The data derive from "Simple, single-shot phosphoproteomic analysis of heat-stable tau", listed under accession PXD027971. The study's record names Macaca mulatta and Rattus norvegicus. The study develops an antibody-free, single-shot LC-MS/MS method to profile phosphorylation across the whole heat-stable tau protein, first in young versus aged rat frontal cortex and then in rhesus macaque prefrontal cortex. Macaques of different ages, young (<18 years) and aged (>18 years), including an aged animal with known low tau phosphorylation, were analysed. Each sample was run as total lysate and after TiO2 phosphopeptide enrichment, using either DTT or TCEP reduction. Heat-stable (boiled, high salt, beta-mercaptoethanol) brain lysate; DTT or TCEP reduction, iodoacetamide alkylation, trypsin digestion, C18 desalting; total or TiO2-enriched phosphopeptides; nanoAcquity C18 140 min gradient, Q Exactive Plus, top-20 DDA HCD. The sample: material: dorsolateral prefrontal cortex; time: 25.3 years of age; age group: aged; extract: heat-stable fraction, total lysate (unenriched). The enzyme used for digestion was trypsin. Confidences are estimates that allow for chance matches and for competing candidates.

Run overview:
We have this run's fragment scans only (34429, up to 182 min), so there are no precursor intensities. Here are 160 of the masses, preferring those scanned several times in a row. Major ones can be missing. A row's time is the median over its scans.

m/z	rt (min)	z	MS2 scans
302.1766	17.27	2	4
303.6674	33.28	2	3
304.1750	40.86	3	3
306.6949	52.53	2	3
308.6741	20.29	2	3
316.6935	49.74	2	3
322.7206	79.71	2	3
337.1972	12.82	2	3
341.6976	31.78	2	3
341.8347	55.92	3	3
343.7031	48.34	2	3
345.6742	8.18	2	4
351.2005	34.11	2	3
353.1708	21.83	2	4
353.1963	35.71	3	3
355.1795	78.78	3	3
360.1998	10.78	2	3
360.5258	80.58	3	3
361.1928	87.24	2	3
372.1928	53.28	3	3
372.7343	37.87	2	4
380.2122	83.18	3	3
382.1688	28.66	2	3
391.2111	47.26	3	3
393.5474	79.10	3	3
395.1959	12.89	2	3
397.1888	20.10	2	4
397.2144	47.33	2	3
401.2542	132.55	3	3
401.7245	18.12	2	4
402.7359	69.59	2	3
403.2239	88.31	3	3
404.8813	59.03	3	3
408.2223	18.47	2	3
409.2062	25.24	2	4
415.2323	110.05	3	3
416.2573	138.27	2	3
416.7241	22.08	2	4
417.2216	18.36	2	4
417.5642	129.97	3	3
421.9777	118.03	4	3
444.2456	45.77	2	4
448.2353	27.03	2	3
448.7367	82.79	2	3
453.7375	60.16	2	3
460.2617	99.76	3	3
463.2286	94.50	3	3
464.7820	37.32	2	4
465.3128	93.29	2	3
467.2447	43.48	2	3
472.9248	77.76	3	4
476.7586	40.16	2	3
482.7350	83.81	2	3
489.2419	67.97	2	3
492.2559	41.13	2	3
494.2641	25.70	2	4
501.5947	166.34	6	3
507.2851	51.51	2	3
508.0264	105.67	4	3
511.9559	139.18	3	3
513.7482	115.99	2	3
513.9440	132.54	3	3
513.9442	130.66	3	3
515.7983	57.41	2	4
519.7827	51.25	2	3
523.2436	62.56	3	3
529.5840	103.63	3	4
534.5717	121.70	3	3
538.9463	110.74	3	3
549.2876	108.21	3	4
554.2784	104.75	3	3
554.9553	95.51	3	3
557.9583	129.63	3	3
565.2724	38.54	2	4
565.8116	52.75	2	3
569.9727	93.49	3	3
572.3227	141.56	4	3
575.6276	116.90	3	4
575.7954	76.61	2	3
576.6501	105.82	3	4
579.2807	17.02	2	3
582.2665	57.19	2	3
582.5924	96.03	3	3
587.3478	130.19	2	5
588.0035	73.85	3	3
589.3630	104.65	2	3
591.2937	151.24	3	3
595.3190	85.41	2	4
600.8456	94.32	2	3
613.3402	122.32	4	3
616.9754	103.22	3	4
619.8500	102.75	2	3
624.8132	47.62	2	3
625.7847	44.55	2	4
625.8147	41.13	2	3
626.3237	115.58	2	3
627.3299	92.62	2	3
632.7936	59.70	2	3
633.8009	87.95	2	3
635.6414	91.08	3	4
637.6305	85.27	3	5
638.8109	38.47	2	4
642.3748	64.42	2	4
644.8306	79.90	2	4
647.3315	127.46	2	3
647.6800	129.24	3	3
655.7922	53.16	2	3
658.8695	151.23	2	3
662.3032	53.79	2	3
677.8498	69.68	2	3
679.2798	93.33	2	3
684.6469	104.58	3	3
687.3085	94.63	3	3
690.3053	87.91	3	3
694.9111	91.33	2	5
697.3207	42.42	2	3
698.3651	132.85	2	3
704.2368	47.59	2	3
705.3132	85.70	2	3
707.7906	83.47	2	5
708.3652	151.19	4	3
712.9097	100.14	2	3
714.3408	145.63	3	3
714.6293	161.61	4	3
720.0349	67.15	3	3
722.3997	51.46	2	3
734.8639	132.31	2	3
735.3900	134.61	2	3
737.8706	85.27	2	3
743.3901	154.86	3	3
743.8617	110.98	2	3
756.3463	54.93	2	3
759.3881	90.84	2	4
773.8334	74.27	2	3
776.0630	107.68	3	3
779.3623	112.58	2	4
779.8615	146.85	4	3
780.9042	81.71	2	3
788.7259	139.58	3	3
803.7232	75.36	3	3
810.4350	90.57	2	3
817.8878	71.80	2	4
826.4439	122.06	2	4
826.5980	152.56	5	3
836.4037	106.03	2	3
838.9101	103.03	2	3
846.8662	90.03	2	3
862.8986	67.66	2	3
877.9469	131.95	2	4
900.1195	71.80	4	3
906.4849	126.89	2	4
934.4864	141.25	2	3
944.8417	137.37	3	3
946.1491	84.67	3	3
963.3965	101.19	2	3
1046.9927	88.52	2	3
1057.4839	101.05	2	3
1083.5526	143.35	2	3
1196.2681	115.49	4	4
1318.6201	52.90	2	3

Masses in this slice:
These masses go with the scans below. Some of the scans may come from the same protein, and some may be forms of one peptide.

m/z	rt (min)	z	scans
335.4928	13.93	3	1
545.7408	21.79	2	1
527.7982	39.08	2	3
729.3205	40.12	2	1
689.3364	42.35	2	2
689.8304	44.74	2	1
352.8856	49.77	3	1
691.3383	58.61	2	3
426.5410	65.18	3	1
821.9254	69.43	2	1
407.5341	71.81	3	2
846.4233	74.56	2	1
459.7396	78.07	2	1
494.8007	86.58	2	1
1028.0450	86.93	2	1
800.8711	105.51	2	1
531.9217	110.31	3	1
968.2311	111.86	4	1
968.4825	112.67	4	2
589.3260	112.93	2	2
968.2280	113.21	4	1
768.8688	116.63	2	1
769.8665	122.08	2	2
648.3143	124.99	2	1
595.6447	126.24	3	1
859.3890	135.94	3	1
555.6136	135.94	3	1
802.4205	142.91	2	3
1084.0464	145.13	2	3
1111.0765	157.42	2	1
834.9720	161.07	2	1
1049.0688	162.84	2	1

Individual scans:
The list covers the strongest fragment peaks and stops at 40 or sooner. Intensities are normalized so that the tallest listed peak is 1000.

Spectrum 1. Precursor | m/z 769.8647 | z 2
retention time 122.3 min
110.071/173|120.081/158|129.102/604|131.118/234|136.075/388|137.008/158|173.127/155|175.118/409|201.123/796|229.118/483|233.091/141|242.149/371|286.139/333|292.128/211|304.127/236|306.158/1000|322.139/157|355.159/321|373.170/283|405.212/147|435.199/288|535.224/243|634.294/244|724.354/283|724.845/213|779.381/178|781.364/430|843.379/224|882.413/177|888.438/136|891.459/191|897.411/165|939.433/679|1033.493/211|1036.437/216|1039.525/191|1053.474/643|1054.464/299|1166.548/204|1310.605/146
Ions assigned: 120.081: imm F; 175.118: y1; 201.123: a2; 229.118: b2; 286.139: b3; 306.158: y2; 355.159: b4-H2O; 373.170: b4; 405.212: int(GTFV); 535.224: y4; 634.294: y5; 781.364: y6; 882.413: y7; 939.433: y8; 1036.437: y9-NH3; 1053.474: y9; 1166.548: y10; 1310.605: y12
Proposed sequence: DLGSLNGTFVNDMR
Est. probability: 99%

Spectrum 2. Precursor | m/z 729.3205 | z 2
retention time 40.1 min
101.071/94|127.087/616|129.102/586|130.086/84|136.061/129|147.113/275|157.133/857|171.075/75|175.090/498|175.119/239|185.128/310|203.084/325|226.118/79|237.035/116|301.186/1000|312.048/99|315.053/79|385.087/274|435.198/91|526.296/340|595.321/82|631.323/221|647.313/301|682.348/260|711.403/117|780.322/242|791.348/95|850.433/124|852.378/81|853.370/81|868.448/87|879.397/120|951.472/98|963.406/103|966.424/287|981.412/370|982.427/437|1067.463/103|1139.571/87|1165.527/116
Ions assigned: 101.071: imm Q; 129.102: y1-H2O; 130.086: y1-NH3; 147.113: y1; 175.090: a2; 203.084: b2; 301.186: y3; 526.296: y5; 595.321: y6-H3PO4; 682.348: y7-H3PO4; 780.322: y7; 868.448: y9-H3PO4; 879.397: y8; 966.424: y9; 1067.463: y10
Proposed sequence: AMSTTSVSS(+79.97)PQPGK
Est. probability: 90%
Other candidates: AMSTTSVS(+79.97)SPQPGK [5%]
The doubt is over which residue is modified.

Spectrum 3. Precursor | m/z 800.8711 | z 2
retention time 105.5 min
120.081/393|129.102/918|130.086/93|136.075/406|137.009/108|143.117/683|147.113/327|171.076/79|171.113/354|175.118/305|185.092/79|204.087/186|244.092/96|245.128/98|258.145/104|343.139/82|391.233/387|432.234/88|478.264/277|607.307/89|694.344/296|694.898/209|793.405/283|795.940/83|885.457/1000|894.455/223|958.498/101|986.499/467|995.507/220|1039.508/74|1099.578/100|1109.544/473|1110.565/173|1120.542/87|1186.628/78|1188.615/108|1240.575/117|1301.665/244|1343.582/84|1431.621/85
Ions assigned: 120.081: imm F; 129.102: y1-H2O; 130.086: y1-NH3; 147.113: y1; 343.139: b3-H2O; 391.233: y3; 478.264: y4; 607.307: y5; 694.344: y6; 793.405: y7; 894.455: y8; 995.507: y9; 1109.544: y10; 1240.575: y11
Proposed sequence: ISC(+57.02)MNTTVSESPFK
Est. probability: 99%

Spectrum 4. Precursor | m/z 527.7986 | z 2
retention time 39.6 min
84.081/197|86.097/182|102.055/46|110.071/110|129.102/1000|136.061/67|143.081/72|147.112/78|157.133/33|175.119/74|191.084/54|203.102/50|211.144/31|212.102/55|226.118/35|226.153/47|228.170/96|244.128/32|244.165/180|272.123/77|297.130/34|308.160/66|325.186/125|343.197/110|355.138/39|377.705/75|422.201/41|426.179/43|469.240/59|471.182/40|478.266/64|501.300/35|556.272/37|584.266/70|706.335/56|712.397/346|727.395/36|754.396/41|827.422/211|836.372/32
Ions assigned: 84.081: imm K-NH3; 86.097: imm L/I; 129.102: y1-H2O; 147.112: y1; 211.144: b2-NH3; 226.153: y2-H2O; 228.170: b2; 244.165: y2; 325.186: b3-H2O; 343.197: b3; 469.240: int(PNSGL); 478.266: y9++; 501.300: y5; 712.397: y7; 827.422: y8
Proposed sequence: VKDPNSGLPK
Est. probability: 99%

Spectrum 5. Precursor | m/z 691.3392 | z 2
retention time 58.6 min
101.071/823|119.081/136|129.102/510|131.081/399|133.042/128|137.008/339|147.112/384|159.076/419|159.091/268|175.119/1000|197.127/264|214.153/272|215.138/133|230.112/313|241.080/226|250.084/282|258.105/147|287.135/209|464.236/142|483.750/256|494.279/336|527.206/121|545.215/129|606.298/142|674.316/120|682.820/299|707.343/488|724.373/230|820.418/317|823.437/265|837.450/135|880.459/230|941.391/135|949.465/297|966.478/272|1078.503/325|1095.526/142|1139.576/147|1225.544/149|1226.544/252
Ions assigned: 101.071: imm Q; 131.081: a2; 159.076: b2; 175.119: y1; 197.127: int(IT-H2O); 215.138: int(IT); 230.112: int(QE-CO); 258.105: int(QE); 287.135: b3; 483.750: y7++; 494.279: y3; 527.206: b5-H2O; 545.215: b5; 606.298: y4-NH3; 682.820: parent-NH3++; 707.343: y5-NH3; 724.373: y5; 820.418: y6-NH3; 837.450: y6; 949.465: y7-NH3; 966.478: y7; 1078.503: y8-NH3; 1095.526: y8
Proposed sequence: SAQEEITEYRR
Est. probability: 99%

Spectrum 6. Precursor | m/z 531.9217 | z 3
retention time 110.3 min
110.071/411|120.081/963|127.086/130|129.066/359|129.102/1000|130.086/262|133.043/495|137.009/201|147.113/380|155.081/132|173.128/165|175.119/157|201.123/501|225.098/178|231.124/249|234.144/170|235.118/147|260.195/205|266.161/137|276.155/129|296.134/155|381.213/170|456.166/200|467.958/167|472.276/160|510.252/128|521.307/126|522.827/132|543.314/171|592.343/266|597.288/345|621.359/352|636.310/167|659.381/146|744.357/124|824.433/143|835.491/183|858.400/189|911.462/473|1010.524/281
Ions assigned: 110.071: imm H; 120.081: imm F; 129.066: b2; 129.102: y1-H2O; 130.086: y1-NH3; 133.043: imm C(cam); 147.113: y1; 260.195: y2; 296.134: int(ASH); 456.166: int(C(+57.02)ASH); 521.307: y4; 592.343: y5; 824.433: y7; 911.462: y8; 1010.524: y9
Proposed sequence: GAC(+57.02)ASHVSTMANFLK
Est. probability: 99%
Further peaks fit a co-eluting peptide: KHPDASVNFSEFSK, charge 3, m/z 531.60; its peaks: 234.144: y2; 266.161: b2; 381.213: y3; 510.252: y4; 597.288: y5; 636.310: b6; 744.357: y6; 858.400: y7

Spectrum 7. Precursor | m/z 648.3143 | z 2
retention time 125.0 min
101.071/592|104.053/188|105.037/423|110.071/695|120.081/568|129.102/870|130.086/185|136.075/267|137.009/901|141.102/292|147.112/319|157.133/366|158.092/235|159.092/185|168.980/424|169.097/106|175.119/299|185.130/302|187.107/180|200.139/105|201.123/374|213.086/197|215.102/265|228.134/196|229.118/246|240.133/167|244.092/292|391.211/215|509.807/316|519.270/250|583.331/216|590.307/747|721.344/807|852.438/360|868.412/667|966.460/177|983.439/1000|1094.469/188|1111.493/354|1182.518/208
Ions assigned: 101.071: imm Q; 104.053: imm M; 120.081: imm F; 157.133: a2; 158.092: y1-NH3; 175.119: y1; 185.130: b2; 244.092: int(QD); 391.211: y3; 519.270: y4; 590.307: y5; 721.344: y6; 868.412: y7; 983.439: y8; 1094.469: y9-NH3; 1111.493: y9; 1182.518: y10
Proposed sequence: LAQDFMAQCLR
Est. probability: 99%

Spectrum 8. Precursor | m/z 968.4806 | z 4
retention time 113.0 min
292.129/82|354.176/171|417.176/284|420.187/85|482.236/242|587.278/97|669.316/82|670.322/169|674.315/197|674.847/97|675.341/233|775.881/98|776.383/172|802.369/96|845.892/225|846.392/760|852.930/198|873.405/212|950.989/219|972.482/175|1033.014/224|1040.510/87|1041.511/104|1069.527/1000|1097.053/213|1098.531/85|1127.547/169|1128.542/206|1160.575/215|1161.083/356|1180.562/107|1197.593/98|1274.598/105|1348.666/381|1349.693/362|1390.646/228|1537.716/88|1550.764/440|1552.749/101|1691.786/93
Ions assigned: 292.129: int(YQ); 354.176: int(QQP); 420.187: int(YQQ); 482.236: int(QQQP); 587.278: y5; 674.315: y6; 674.847: b11++; 775.881: y14++; 776.383: y14++ M+1; 802.369: y7; 852.930: b15++; 873.405: y8; 950.989: b17++; 972.482: y9; 1069.527: y10; 1098.531: b9; 1160.575: b20++; 1161.083: b20++ M+1; 1180.562: y11-NH3; 1197.593: y11; 1348.666: b11; 1550.764: y14
Proposed sequence: RPPEQQQPHHIPTSAPVYQQPQQQPVAQSYGGYK isolated at M+1
Est. probability: 50%
Other candidates: RPPEQQQPHHIPTSAPVYQ(+0.98)QPQQQPVAQSYGGYK [20%]; RPPEQQQPHHIPTSAPVYQQ(+0.98)PQQQPVAQSYGGYK [10%]

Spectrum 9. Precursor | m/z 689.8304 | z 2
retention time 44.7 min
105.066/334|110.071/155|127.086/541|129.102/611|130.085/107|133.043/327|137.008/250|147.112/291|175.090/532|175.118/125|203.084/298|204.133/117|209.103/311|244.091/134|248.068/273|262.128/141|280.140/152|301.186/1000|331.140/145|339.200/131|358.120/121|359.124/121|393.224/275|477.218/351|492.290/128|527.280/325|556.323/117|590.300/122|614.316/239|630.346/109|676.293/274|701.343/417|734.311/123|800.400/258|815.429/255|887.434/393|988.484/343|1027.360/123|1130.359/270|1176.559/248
Compared with scan 2, this peptide measures about 78.98 Da lighter. Shared peaks include that scan's b2, y1 and y3. Moved by the same mass: scan 2's y7 to 701.343, y8 to 800.400, y9 to 887.434, y10 to 988.484.
Ions assigned: 129.102: y1-H2O; 130.085: y1-NH3; 147.112: y1; 175.090: a2; 203.084: b2; 204.133: y2; 301.186: y3; 527.280: y5; 614.316: y6; 701.343: y7; 800.400: y8; 887.434: y9; 988.484: y10; 1176.559: y12
Proposed sequence: AMSTTSVSSPQ(+0.98)PGK
Est. probability: 98%

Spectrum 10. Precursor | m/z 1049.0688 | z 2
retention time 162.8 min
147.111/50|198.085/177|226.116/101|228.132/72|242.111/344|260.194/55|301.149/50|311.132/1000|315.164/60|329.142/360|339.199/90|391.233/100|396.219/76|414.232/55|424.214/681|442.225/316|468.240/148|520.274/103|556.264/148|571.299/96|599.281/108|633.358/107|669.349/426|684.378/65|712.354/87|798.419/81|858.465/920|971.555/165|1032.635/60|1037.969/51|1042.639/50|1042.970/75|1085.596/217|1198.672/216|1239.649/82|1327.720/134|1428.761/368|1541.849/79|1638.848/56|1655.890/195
Ions assigned: 147.111: y1; 226.116: int(PQ); 228.132: int(IN); 242.111: b2; 260.194: y2; 301.149: a3; 311.132: b3-H2O; 315.164: int(SIN); 329.142: b3; 339.199: int(LPQ); 391.233: y3; 414.232: a4; 424.214: b4-H2O; 442.225: b4; 468.240: int(PQLE); 520.274: y4; 556.264: b5; 599.281: int(PQLEM); 633.358: y5; 669.349: b6; 858.465: y7; 971.555: y8; 1085.596: y9; 1198.672: y10; 1239.649: b11; 1327.720: y11; 1428.761: y12; 1541.849: y13; 1638.848: y14-NH3; 1655.890: y14
Proposed sequence: (+42.01)-AQSINITELNLPQLEMLK
Est. probability: 99%

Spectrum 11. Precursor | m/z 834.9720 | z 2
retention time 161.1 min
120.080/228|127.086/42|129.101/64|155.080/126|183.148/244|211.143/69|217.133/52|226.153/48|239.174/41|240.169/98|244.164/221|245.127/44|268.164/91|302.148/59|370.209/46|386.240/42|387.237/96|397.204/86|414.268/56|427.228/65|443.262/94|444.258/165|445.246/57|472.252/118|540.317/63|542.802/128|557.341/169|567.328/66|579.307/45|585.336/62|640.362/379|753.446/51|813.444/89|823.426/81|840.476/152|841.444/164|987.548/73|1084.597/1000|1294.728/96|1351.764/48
Ions assigned: 120.080: imm F; 127.086: int(GP-CO); 129.101: y1-H2O; 155.080: int(GP); 183.148: int(PI-CO); 211.143: int(PI); 217.133: int(PF-CO); 226.153: y2-H2O; 244.164: y2; 245.127: int(PF); 268.164: int(GPI); 302.148: int(FGP); 397.204: int(LPEG); 414.268: y4; 444.258: a5; 472.252: b5; 542.802: y10++; 557.341: a6; 567.328: b6-H2O; 585.336: b6; 640.362: y6; 753.446: y7; 840.476: y8; 987.548: y9; 1084.597: y10; 1294.728: y12; 1351.764: y13
Proposed sequence: IGFGPIPFSLPEGLPK
Est. probability: 99%

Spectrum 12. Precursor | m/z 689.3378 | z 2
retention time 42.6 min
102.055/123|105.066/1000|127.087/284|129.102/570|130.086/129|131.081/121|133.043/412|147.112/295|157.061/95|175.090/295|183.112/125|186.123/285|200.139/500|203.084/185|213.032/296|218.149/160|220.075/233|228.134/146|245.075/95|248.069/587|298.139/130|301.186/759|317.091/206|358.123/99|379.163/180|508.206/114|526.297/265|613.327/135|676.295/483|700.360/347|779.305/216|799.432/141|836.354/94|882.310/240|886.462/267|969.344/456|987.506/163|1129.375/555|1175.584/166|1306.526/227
Against scan 9, the neutral mass is about 0.99 Da lighter. The peaks in common include that scan's b2, y1 and y3. Shifted by that mass: that scan's y5 to 526.297, y6 to 613.327, y7 to 700.360, y8 to 799.432, y9 to 886.462.
Ions assigned: 129.102: y1-H2O; 130.086: y1-NH3; 147.112: y1; 175.090: a2; 186.123: y2-H2O; 203.084: b2; 301.186: y3; 526.297: y5; 613.327: y6; 700.360: y7; 799.432: y8; 886.462: y9; 987.506: y10; 1175.584: y12
Proposed sequence: AMSTTSVSSPQPGK
Est. probability: 99%

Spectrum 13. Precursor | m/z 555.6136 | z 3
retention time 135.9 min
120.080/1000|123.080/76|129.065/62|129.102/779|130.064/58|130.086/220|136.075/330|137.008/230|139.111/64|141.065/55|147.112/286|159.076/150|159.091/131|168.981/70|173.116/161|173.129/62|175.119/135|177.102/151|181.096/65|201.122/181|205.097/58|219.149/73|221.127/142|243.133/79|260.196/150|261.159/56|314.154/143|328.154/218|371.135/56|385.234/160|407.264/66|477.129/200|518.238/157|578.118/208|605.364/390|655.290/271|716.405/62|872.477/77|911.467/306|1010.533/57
Compared with scan 6, the neutral mass is about 71.08 Da heavier. The peaks in common include scan 6's y1, y2, y8 and y9.
Ions assigned: 120.080: b3-H2O++; 129.102: y1-H2O; 130.086: y1-NH3; 147.112: y1; 260.196: y2; 261.159: y4++; 328.154: b7++; 407.264: y3; 518.238: b6; 655.290: b7; 911.467: y8; 1010.533: y9
Proposed sequence: KGACASHVSTMANFLK
Est. probability: 90%

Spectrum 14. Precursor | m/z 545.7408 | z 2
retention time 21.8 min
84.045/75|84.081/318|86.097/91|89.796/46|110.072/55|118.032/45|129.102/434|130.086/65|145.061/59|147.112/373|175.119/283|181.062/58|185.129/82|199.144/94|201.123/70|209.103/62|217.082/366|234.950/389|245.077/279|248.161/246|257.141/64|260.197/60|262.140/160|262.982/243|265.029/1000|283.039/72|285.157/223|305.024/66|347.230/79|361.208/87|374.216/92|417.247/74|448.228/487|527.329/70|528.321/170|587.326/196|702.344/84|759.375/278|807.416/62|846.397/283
Ions assigned: 84.045: imm E-H2O; 175.119: y1; 217.082: a2; 245.077: b2; 257.141: y5-NH3++; 285.157: int(GGVA); 374.216: y3; 587.326: y6; 759.375: y8; 846.397: y9
Proposed sequence: DESGDGGVAQR
Est. probability: 99%

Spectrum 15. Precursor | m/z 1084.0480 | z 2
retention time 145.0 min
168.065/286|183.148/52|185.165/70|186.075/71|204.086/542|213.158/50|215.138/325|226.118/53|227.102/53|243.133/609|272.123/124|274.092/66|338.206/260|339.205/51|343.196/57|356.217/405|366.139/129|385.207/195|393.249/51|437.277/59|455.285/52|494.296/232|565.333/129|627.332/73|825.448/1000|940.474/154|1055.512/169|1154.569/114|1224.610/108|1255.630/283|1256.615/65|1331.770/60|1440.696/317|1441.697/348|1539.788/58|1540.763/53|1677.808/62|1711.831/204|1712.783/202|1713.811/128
Ions assigned: no ion series assigned
Proposed sequence: unassigned
Some peaks fit a peptide that may have been co-isolated: EILVGDVGQTVDDPYATFVK, charge 2, m/z 1083.55; its peaks: 243.133: b2; 356.217: b3; 393.249: y3; 455.285: b4; 494.296: y4; 565.333: y5; 627.332: b6; 825.448: y7; 940.474: y8; 1055.512: y9; 1154.569: y10; 1440.696: y13

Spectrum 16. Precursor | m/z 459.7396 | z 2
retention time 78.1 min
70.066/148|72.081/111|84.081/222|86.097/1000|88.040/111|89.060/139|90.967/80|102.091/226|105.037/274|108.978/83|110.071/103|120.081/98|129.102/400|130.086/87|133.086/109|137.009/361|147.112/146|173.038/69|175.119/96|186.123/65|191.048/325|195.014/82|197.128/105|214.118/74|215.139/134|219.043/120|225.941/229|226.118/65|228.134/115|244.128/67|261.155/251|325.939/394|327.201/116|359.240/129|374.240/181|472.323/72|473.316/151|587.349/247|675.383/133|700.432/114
Ions assigned: 72.081: imm V; 84.081: imm K-NH3; 86.097: imm L/I; 88.040: a1; 129.102: y1-H2O; 130.086: y1-NH3; 147.112: y1; 186.123: int(NV-CO); 191.048: a2; 214.118: int(NV); 219.043: b2; 228.134: int(LN); 244.128: y2-NH3; 261.155: y2; 327.201: int(LNV); 374.240: y3; 587.349: y5; 700.432: y6
Proposed sequence: DCLNVLNK
Est. probability: 99%

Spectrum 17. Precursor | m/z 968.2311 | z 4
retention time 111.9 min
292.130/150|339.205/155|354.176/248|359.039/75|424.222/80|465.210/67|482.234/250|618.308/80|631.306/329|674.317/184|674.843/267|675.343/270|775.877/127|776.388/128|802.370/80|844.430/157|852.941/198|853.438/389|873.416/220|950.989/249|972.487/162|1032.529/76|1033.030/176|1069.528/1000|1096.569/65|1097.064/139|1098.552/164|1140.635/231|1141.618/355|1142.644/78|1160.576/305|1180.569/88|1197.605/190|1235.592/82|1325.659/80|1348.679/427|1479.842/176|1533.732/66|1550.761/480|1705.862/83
Ions assigned: 292.130: int(YQ); 354.176: int(QQP); 424.222: y4; 482.234: int(QQQP); 618.308: b10++; 674.317: y6; 674.843: b11++; 675.343: b11++ M+1; 775.877: y14++; 802.370: y7; 844.430: b15-NH3++; 852.941: b15++; 853.438: b15++ M+1; 873.416: y8; 950.989: b17++; 972.487: y9; 1032.529: b18++; 1033.030: b18++ M+1; 1069.528: y10; 1096.569: b19++; 1097.064: b19++ M+1; 1098.552: b9; 1160.576: b20++; 1180.569: y11-NH3; 1197.605: y11; 1235.592: b10; 1325.659: y12; 1348.679: b11; 1533.732: y14-NH3; 1550.761: y14
Proposed sequence: RPPEQQQPHHIPTSAPVYQQPQQQPVAQSYGGYK
Est. probability: 90%

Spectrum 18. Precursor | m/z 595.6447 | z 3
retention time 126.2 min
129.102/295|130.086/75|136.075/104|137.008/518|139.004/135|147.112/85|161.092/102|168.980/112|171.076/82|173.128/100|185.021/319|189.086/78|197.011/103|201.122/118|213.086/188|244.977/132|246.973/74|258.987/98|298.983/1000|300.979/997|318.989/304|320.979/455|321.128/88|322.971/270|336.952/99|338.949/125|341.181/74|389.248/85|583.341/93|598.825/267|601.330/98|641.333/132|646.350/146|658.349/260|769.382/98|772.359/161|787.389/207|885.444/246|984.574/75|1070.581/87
Ions assigned: no ion series assigned
Proposed sequence: none found

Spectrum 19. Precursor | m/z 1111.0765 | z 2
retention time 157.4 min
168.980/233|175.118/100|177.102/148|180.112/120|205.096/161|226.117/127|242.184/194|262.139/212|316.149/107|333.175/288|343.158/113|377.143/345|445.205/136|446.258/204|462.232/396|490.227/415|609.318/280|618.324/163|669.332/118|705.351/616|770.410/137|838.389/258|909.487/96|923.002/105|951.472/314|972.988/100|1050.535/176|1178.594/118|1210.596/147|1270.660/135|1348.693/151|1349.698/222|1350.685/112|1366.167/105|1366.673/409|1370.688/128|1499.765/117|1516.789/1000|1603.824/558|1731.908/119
Ions assigned: 177.102: a2; 205.096: b2; 226.117: int(PAG); 242.184: int(LK); 262.139: y2; 316.149: y3-NH3; 333.175: y3; 343.158: int(LND); 377.143: b4; 446.258: y4; 462.232: a5; 490.227: b5; 609.318: y5; 618.324: b6; 705.351: b7; 838.389: y7; 923.002: y17++; 951.472: y8; 1050.535: y9; 1178.594: y10; 1270.660: b13; 1348.693: y12; 1349.698: y12 M+1; 1499.765: y14-NH3; 1516.789: y14; 1603.824: y15; 1731.908: y16
Proposed sequence: GFGDLKSPAGLQVLNDYLADK
Est. probability: 99%

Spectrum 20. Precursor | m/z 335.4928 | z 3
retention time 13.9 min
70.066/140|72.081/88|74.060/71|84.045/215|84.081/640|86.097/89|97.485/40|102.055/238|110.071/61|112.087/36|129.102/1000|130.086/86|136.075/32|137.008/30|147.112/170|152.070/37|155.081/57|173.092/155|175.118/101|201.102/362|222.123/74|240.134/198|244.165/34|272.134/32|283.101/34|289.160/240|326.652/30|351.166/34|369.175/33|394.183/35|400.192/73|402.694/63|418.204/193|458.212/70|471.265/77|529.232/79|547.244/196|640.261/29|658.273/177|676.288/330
Ions assigned: 84.045: imm E-H2O; 84.081: imm K-NH3; 102.055: imm E; 112.087: imm R-NH3; 173.092: a2; 175.118: y1; 272.134: y2-NH3; 289.160: y2; 394.183: y6-NH3++; 400.192: y3-H2O; 402.694: y6++; 418.204: y3; 458.212: y7-H2O++; 529.232: y4-H2O; 547.244: y4; 658.273: y5-H2O; 676.288: y5
Proposed sequence: AEKEEENR
Est. probability: 99%

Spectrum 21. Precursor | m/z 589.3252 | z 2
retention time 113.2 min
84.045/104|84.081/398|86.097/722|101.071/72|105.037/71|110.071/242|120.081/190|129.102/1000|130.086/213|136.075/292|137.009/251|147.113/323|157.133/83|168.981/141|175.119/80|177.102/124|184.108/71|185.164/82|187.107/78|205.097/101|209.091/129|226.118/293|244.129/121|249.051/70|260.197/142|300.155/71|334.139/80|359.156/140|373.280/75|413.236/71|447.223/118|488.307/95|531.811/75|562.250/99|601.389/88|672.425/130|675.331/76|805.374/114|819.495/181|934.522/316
Ions assigned: 84.081: imm K-NH3; 86.097: imm L/I; 120.081: imm F; 129.102: y1-H2O; 130.086: y1-NH3; 147.113: y1; 226.118: b2-H2O; 244.129: b2; 260.197: y2; 300.155: int(AID); 334.139: int(DFA); 359.156: b3; 373.280: y3; 413.236: int(AIDI); 447.223: int(DFAI); 488.307: y4; 531.811: y9++; 601.389: y5; 672.425: y6; 805.374: b7; 819.495: y7; 934.522: y8
Proposed sequence: DKDFAIDIIK
Est. probability: 99%

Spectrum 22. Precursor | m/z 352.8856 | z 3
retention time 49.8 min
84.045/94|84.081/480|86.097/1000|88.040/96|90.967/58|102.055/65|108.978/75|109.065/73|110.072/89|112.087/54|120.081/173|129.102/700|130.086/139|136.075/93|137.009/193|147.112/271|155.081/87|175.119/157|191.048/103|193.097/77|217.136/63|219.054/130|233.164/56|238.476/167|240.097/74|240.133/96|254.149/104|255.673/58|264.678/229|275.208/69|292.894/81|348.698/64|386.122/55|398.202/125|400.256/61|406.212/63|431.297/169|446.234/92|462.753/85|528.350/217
Ions assigned: 84.045: imm E-H2O; 84.081: imm K-NH3; 86.097: imm L/I; 102.055: a1; 129.102: y1-H2O; 130.086: y1-NH3; 147.112: y1; 240.133: b2-H2O; 254.149: int(PGV); 264.678: y5++; 275.208: y2; 398.202: b4-H2O; 400.256: y8++; 431.297: y4; 528.350: y5
Proposed sequence: EKASLPGVKK
Est. probability: 99%

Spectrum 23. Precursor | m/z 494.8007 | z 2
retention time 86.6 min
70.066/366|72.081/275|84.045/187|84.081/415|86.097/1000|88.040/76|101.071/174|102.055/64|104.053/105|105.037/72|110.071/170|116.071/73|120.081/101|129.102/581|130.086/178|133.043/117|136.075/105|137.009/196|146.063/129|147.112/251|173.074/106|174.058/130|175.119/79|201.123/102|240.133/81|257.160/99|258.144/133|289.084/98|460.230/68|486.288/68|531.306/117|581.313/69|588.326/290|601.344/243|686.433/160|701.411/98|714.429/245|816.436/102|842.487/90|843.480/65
Ions assigned: 70.066: imm P; 84.045: imm Q-NH3; 84.081: imm K-NH3; 86.097: imm L/I; 101.071: imm Q; 120.081: imm F; 129.102: y1-H2O; 130.086: y1-NH3; 147.112: y1; 257.160: y2-H2O; 258.144: y2-NH3; 486.288: parent-NH3++; 601.344: b5; 686.433: a6; 701.411: y6-H2O; 714.429: b6; 842.487: b7
Proposed sequence: LRSPFLQK
Est. probability: 90%

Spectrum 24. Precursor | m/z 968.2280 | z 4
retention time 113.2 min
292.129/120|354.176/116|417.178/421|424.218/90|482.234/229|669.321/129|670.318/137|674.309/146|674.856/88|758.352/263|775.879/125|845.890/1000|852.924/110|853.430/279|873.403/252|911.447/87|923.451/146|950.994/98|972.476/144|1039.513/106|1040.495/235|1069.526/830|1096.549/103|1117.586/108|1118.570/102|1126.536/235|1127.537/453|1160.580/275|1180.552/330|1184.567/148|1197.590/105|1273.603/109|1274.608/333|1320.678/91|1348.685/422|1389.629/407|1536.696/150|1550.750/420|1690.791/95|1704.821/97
The same precursor as scan 17. The peaks in common include scan 17's y4, y6, y8, y9, y10, y11, y14 and y14++.
Ions assigned: 354.176: int(QQP); 424.218: y4; 482.234: int(QQQP); 674.309: y6; 674.856: b11++; 775.879: y14++; 852.924: b15++; 873.403: y8; 950.994: b17++; 972.476: y9; 1069.526: y10; 1096.549: b19++; 1160.580: b20++; 1180.552: y11-NH3; 1197.590: y11; 1348.685: b11; 1550.750: y14
Proposed sequence: RPPEQQQPHHIPTSAPVYQQPQQQPVAQSYGGYK
Est. probability: 90%
Further peaks fit a co-eluting peptide: ENPGFDFSGAEISGNYTK, charge 2, m/z 966.93; its peaks: 669.321: y6; 911.447: y8; 1126.536: y11; 1273.603: y12

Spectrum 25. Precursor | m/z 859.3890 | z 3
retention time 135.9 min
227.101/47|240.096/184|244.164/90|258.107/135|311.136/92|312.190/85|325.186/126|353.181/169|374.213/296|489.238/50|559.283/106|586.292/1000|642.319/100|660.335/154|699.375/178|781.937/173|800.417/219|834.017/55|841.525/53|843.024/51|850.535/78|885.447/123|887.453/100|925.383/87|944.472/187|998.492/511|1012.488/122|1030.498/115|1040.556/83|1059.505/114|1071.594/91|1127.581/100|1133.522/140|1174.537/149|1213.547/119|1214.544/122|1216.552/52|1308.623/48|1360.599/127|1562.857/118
Ions assigned: 312.190: b3; 374.213: y3; 489.238: y4; 559.283: int(PLYGQ); 586.292: y5; 642.319: b6-H2O; 660.335: b6; 699.375: y6; 800.417: y7; 887.453: y8; 944.472: y9; 1012.488: b9-H2O; 1030.498: b9; 1059.505: y10; 1174.537: y11; 1360.599: y13
Proposed sequence: TPLYGQPSWWGEDDGSTLPDAQR
Est. probability: 90%

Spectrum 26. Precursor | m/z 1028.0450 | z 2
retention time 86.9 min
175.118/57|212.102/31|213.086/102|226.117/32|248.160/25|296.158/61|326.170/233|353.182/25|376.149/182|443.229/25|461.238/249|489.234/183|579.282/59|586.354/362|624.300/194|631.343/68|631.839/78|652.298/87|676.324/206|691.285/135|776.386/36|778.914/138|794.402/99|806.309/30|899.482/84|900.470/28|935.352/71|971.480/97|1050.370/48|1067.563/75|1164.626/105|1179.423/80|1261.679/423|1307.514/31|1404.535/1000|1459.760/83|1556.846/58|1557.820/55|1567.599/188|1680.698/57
Ions assigned: 248.160: y2; 296.158: int(PPT); 353.182: int(GPPT); 586.354: y5; 631.343: y12++; 631.839: y12++ M+1; 776.386: b9-H2O; 778.914: y15++; 794.402: b9; 899.482: y8; 1067.563: y10; 1164.626: y11; 1261.679: y12; 1459.760: y14; 1556.846: y15
Proposed sequence: GTSPVGPPTPPPAPTDPQLTK
Est. probability: 90%
Further peaks fit a co-eluting peptide: YPDLYPQEDEDEEEER, charge 2, m/z 1028.42; its peaks: 175.118: y1; 376.149: b3; 489.234: b4; 652.298: b5; 691.285: y5; 806.309: y6; 935.352: y7; 1179.423: y9; 1404.535: y11; 1567.599: y12

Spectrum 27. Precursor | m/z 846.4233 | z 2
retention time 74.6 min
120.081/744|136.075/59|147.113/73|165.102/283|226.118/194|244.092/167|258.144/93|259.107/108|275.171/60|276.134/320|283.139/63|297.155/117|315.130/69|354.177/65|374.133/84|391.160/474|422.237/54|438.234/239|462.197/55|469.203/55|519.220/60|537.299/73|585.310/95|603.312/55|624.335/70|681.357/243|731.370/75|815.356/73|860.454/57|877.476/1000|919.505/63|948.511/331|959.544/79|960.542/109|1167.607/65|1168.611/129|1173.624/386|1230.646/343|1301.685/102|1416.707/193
Ions assigned: 120.081: imm F; 136.075: imm Y; 147.113: y1; 226.118: int(PQ); 244.092: int(QD); 258.144: y2-NH3; 259.107: b2-NH3; 275.171: y2; 276.134: b2; 283.139: int(GPQ); 297.155: int(PQA); 315.130: int(QDA); 354.177: int(AGPQ); 374.133: b3-NH3; 391.160: b3; 438.234: y3; 462.197: b4; 519.220: b5; 537.299: y4; 603.312: int(PVGSVY); 624.335: y5; 681.357: y6; 860.454: y8-NH3; 877.476: y8; 948.511: y9; 1173.624: y11; 1230.646: y12; 1301.685: y13; 1416.707: y14
Proposed sequence: FQDAGPQAPVGSVYQK
Est. probability: 99%

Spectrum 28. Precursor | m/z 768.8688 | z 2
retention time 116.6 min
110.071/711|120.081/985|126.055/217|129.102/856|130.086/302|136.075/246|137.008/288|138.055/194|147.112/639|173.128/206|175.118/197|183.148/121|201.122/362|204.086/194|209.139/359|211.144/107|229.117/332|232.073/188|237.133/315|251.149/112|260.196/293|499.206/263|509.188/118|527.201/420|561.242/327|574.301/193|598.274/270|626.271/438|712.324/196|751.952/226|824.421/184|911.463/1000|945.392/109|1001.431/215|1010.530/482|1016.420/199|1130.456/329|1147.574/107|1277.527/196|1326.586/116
Relative to scan 6, this peptide measures about 57.02 Da lighter. Shared peaks include that scan's y1, y2, y7, y8 and y9.
Ions assigned: 110.071: imm H; 120.081: imm F; 129.102: y1-H2O; 130.086: y1-NH3; 147.112: y1; 209.139: int(HV-CO); 232.073: b2; 237.133: int(HV); 260.196: y2; 499.206: a5; 509.188: b5-H2O; 527.201: b5; 574.301: y10++; 598.274: a6; 626.271: b6; 824.421: y7; 911.463: y8; 945.392: b9; 1010.530: y9; 1016.420: b10; 1130.456: b11; 1147.574: y10; 1277.527: b12
Proposed sequence: AC(+57.02)ASHVSTMANFLK
Est. probability: 99%

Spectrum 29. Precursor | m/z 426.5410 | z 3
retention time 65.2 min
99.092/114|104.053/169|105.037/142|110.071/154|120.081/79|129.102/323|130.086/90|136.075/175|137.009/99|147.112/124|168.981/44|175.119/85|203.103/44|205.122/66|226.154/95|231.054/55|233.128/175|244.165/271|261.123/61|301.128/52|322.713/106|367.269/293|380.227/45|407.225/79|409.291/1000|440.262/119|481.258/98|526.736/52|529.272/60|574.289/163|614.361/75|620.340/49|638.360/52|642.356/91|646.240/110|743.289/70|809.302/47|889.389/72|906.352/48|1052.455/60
Ions assigned: 110.071: imm H; 129.102: y1-H2O; 130.086: y1-NH3; 136.075: imm Y; 147.112: y1; 226.154: b2; 244.165: y2; 407.225: y3; 526.736: y8++; 743.289: int(PYC(+57.02)NAH); 889.389: y7; 1052.455: y8
Proposed sequence: KPYC(+57.02)NAHYPK
Est. probability: 99%

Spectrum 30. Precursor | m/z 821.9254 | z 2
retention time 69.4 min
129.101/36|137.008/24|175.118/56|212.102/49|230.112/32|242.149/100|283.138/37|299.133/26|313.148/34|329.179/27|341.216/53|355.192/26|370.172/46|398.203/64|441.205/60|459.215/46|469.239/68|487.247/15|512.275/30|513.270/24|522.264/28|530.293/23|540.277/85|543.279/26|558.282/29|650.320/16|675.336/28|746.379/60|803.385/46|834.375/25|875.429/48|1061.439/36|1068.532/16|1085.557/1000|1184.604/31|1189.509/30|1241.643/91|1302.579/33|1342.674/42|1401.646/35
Ions assigned: 175.118: y1; 212.102: b3-H2O; 230.112: b3; 283.138: b4-H2O; 329.179: int(ATGV); 355.192: int(TGVP); 441.205: b6-H2O; 459.215: b6; 513.270: y4-H2O; 530.293: a7; 540.277: b7-H2O; 543.279: y10++; 558.282: b7; 675.336: y6; 746.379: y7; 875.429: y8; 1068.532: y10-NH3; 1085.557: y10; 1184.604: y11; 1241.643: y12; 1342.674: y13
Proposed sequence: AASATGVPLEASGEQVR
Est. probability: 99%

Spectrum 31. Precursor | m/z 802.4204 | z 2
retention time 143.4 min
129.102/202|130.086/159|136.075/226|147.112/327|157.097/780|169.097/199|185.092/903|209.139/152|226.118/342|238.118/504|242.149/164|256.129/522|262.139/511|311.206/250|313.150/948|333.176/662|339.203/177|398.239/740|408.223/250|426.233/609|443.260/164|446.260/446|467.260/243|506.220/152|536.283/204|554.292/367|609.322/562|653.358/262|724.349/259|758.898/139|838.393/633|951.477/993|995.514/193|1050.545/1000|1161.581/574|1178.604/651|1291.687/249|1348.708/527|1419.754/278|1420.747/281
Against scan 19, the neutral mass is about 617.31 Da lighter. Recurring here: scan 19's y3, y4, y5, y7, y8, y9, y10 and y12. Moved by the same mass: scan 19's b13 to 653.358 (b7 here).
Ions assigned: 129.102: y1-H2O; 130.086: y1-NH3; 136.075: imm Y; 147.112: y1; 157.097: a2; 169.097: int(PA); 185.092: b2; 226.118: int(PAG); 238.118: b3-H2O; 242.149: int(LQ); 256.129: b3; 262.139: y2; 313.150: b4; 333.176: y3; 339.203: int(PAGL); 398.239: a5; 408.223: b5-H2O; 426.233: b5; 446.260: y4; 467.260: int(PAGLQ); 506.220: int(LNDY); 536.283: b6-H2O; 554.292: b6; 609.322: y5; 653.358: b7; 724.349: y6; 758.898: y14++; 838.393: y7; 951.477: y8; 995.514: b10; 1050.545: y9; 1161.581: y10-NH3; 1178.604: y10; 1291.687: y11; 1348.708: y12; 1419.754: y13; 1420.747: y13 M+1
Proposed sequence: SPAGLQVLNDYLADK
Est. probability: 99%

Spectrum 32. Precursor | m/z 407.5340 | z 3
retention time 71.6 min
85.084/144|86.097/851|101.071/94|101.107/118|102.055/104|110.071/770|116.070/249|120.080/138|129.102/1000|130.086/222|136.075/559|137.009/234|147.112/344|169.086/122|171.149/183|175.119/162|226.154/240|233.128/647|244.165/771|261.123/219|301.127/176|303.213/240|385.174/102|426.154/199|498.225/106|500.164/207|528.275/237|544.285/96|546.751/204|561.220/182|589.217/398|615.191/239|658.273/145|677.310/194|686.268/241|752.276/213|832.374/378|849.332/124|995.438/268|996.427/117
Relative to scan 29, this peptide measures about 57.02 Da lighter. Shared peaks include scan 29's b2, y1 and y2. Moved by the same mass, divided by the ion's charge: that scan's y7 to 832.374, y8 to 995.438, y8++ to 498.225.
Ions assigned: 101.107: a1; 110.071: imm H; 129.102: y1-H2O; 130.086: y1-NH3; 136.075: imm Y; 147.112: y1; 226.154: b2; 244.165: y2; 426.154: int(CNAH); 498.225: y8++; 544.285: y4; 546.751: y9++; 677.310: b6; 686.268: int(PYCNAH); 832.374: y7; 995.438: y8
Proposed sequence: KPYCNAHYPK
Est. probability: 99%

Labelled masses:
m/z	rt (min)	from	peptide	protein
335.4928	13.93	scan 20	AEKEEENR	DBNL
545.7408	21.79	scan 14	DESGDGGVAQR	FHA domain-containing protein (G7MWJ0)
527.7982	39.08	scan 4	VKDPNSGLPK	DBNL
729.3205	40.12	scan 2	AMSTTSVSS(+79.97)PQPGK (site uncertain)	DBNL
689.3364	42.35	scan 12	AMSTTSVSSPQPGK	DBNL
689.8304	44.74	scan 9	AMSTTSVSSPQ(+0.98)PGK	DBNL
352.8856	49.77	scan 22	EKASLPGVKK	EEF1B2
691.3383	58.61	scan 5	SAQEEITEYRR	NEFH
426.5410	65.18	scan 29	KPYC(+57.02)NAHYPK	LASP1
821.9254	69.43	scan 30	AASATGVPLEASGEQVR	FHA domain-containing protein (G7MWJ0)
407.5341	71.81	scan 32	KPYCNAHYPK	LASP1
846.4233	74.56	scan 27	FQDAGPQAPVGSVYQK	DBNL
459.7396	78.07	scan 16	DCLNVLNK	PFDN5
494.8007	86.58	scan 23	LRSPFLQK	DBNL
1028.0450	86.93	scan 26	GTSPVGPPTPPPAPTDPQLTK	FHA domain-containing protein (G7MWJ0)
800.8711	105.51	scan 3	ISC(+57.02)MNTTVSESPFK	PPA1
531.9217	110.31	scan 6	GAC(+57.02)ASHVSTMANFLK	DBNL
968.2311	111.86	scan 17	RPPEQQQPHHIPTSAPVYQQPQQQPVAQSYGGYK	LASP1
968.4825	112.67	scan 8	RPPEQQQPHHIPTSAPVYQQPQQQPVAQSYGGYK isolated at M+1 (only a guess)	LASP1, if the peptide is right
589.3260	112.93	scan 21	DKDFAIDIIK	PPA1
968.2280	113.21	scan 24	RPPEQQQPHHIPTSAPVYQQPQQQPVAQSYGGYK	LASP1
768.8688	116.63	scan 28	AC(+57.02)ASHVSTMANFLK	DBNL
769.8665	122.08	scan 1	DLGSLNGTFVNDMR	FHA domain-containing protein (G7MWJ0)
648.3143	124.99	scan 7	LAQDFMAQCLR	FHA domain-containing protein (G7MWJ0)
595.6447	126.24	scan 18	unknown	-
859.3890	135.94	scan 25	TPLYGQPSWWGEDDGSTLPDAQR	FHA domain-containing protein (G7MWJ0)
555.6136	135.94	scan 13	KGACASHVSTMANFLK	DBNL
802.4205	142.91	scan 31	SPAGLQVLNDYLADK	EEF1B2
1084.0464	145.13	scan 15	unknown	-
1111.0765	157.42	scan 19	GFGDLKSPAGLQVLNDYLADK	EEF1B2
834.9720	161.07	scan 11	IGFGPIPFSLPEGLPK	NEFH
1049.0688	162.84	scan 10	(+42.01)-AQSINITELNLPQLEMLK	PFDN5

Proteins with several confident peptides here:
- Scans 1, 7, 14, 25, 26 and 30: 6 peptides of FHA domain-containing protein (EGK_18602, G7MWJ0). These scans cover residues 59-72, 164-186, 370-386, 500-510, 535-555 and 618-628 of its 1590 residues.
- Scans 2, 4, 6, 9, 12, 13, 20, 23, 27 and 28: 8 peptides of Drebrin-like protein (DBNL, A0A1D5QWS7). These scans cover residues 69-78, 94-109, 149-164, 183-190 and 268-289 of its 388 residues.
- Scans 3 and 21: 2 peptides of Inorganic pyrophosphatase (PPA1, F7F6W4). These scans cover residues 217-226 and 245-258 of its 294 residues.
- Scans 5 and 11: 2 peptides of Neurofilament heavy polypeptide (NEFH, A0A5F7ZGF5). These scans cover residues 313-323 and 413-428 of its 1017 residues.
- Scans 10 and 16: 2 peptides of Prefoldin subunit 5 (PFDN5, F7HTC8). These scans cover residues 2-19 and 48-55 of its 154 residues.
- Scans 17, 24, 29 and 32: 2 peptides of LIM and SH3 domain protein 1 (LASP1, F7CPT5). These scans cover residues 50-59 and 154-187 of its 261 residues. Scan 8 may belong here too.
- Scans 19, 22 and 31: 3 peptides of Elongation factor 1-beta (EEF1B2, I0FGN5). These scans cover residues 2-22 and 65-74 of its 225 residues.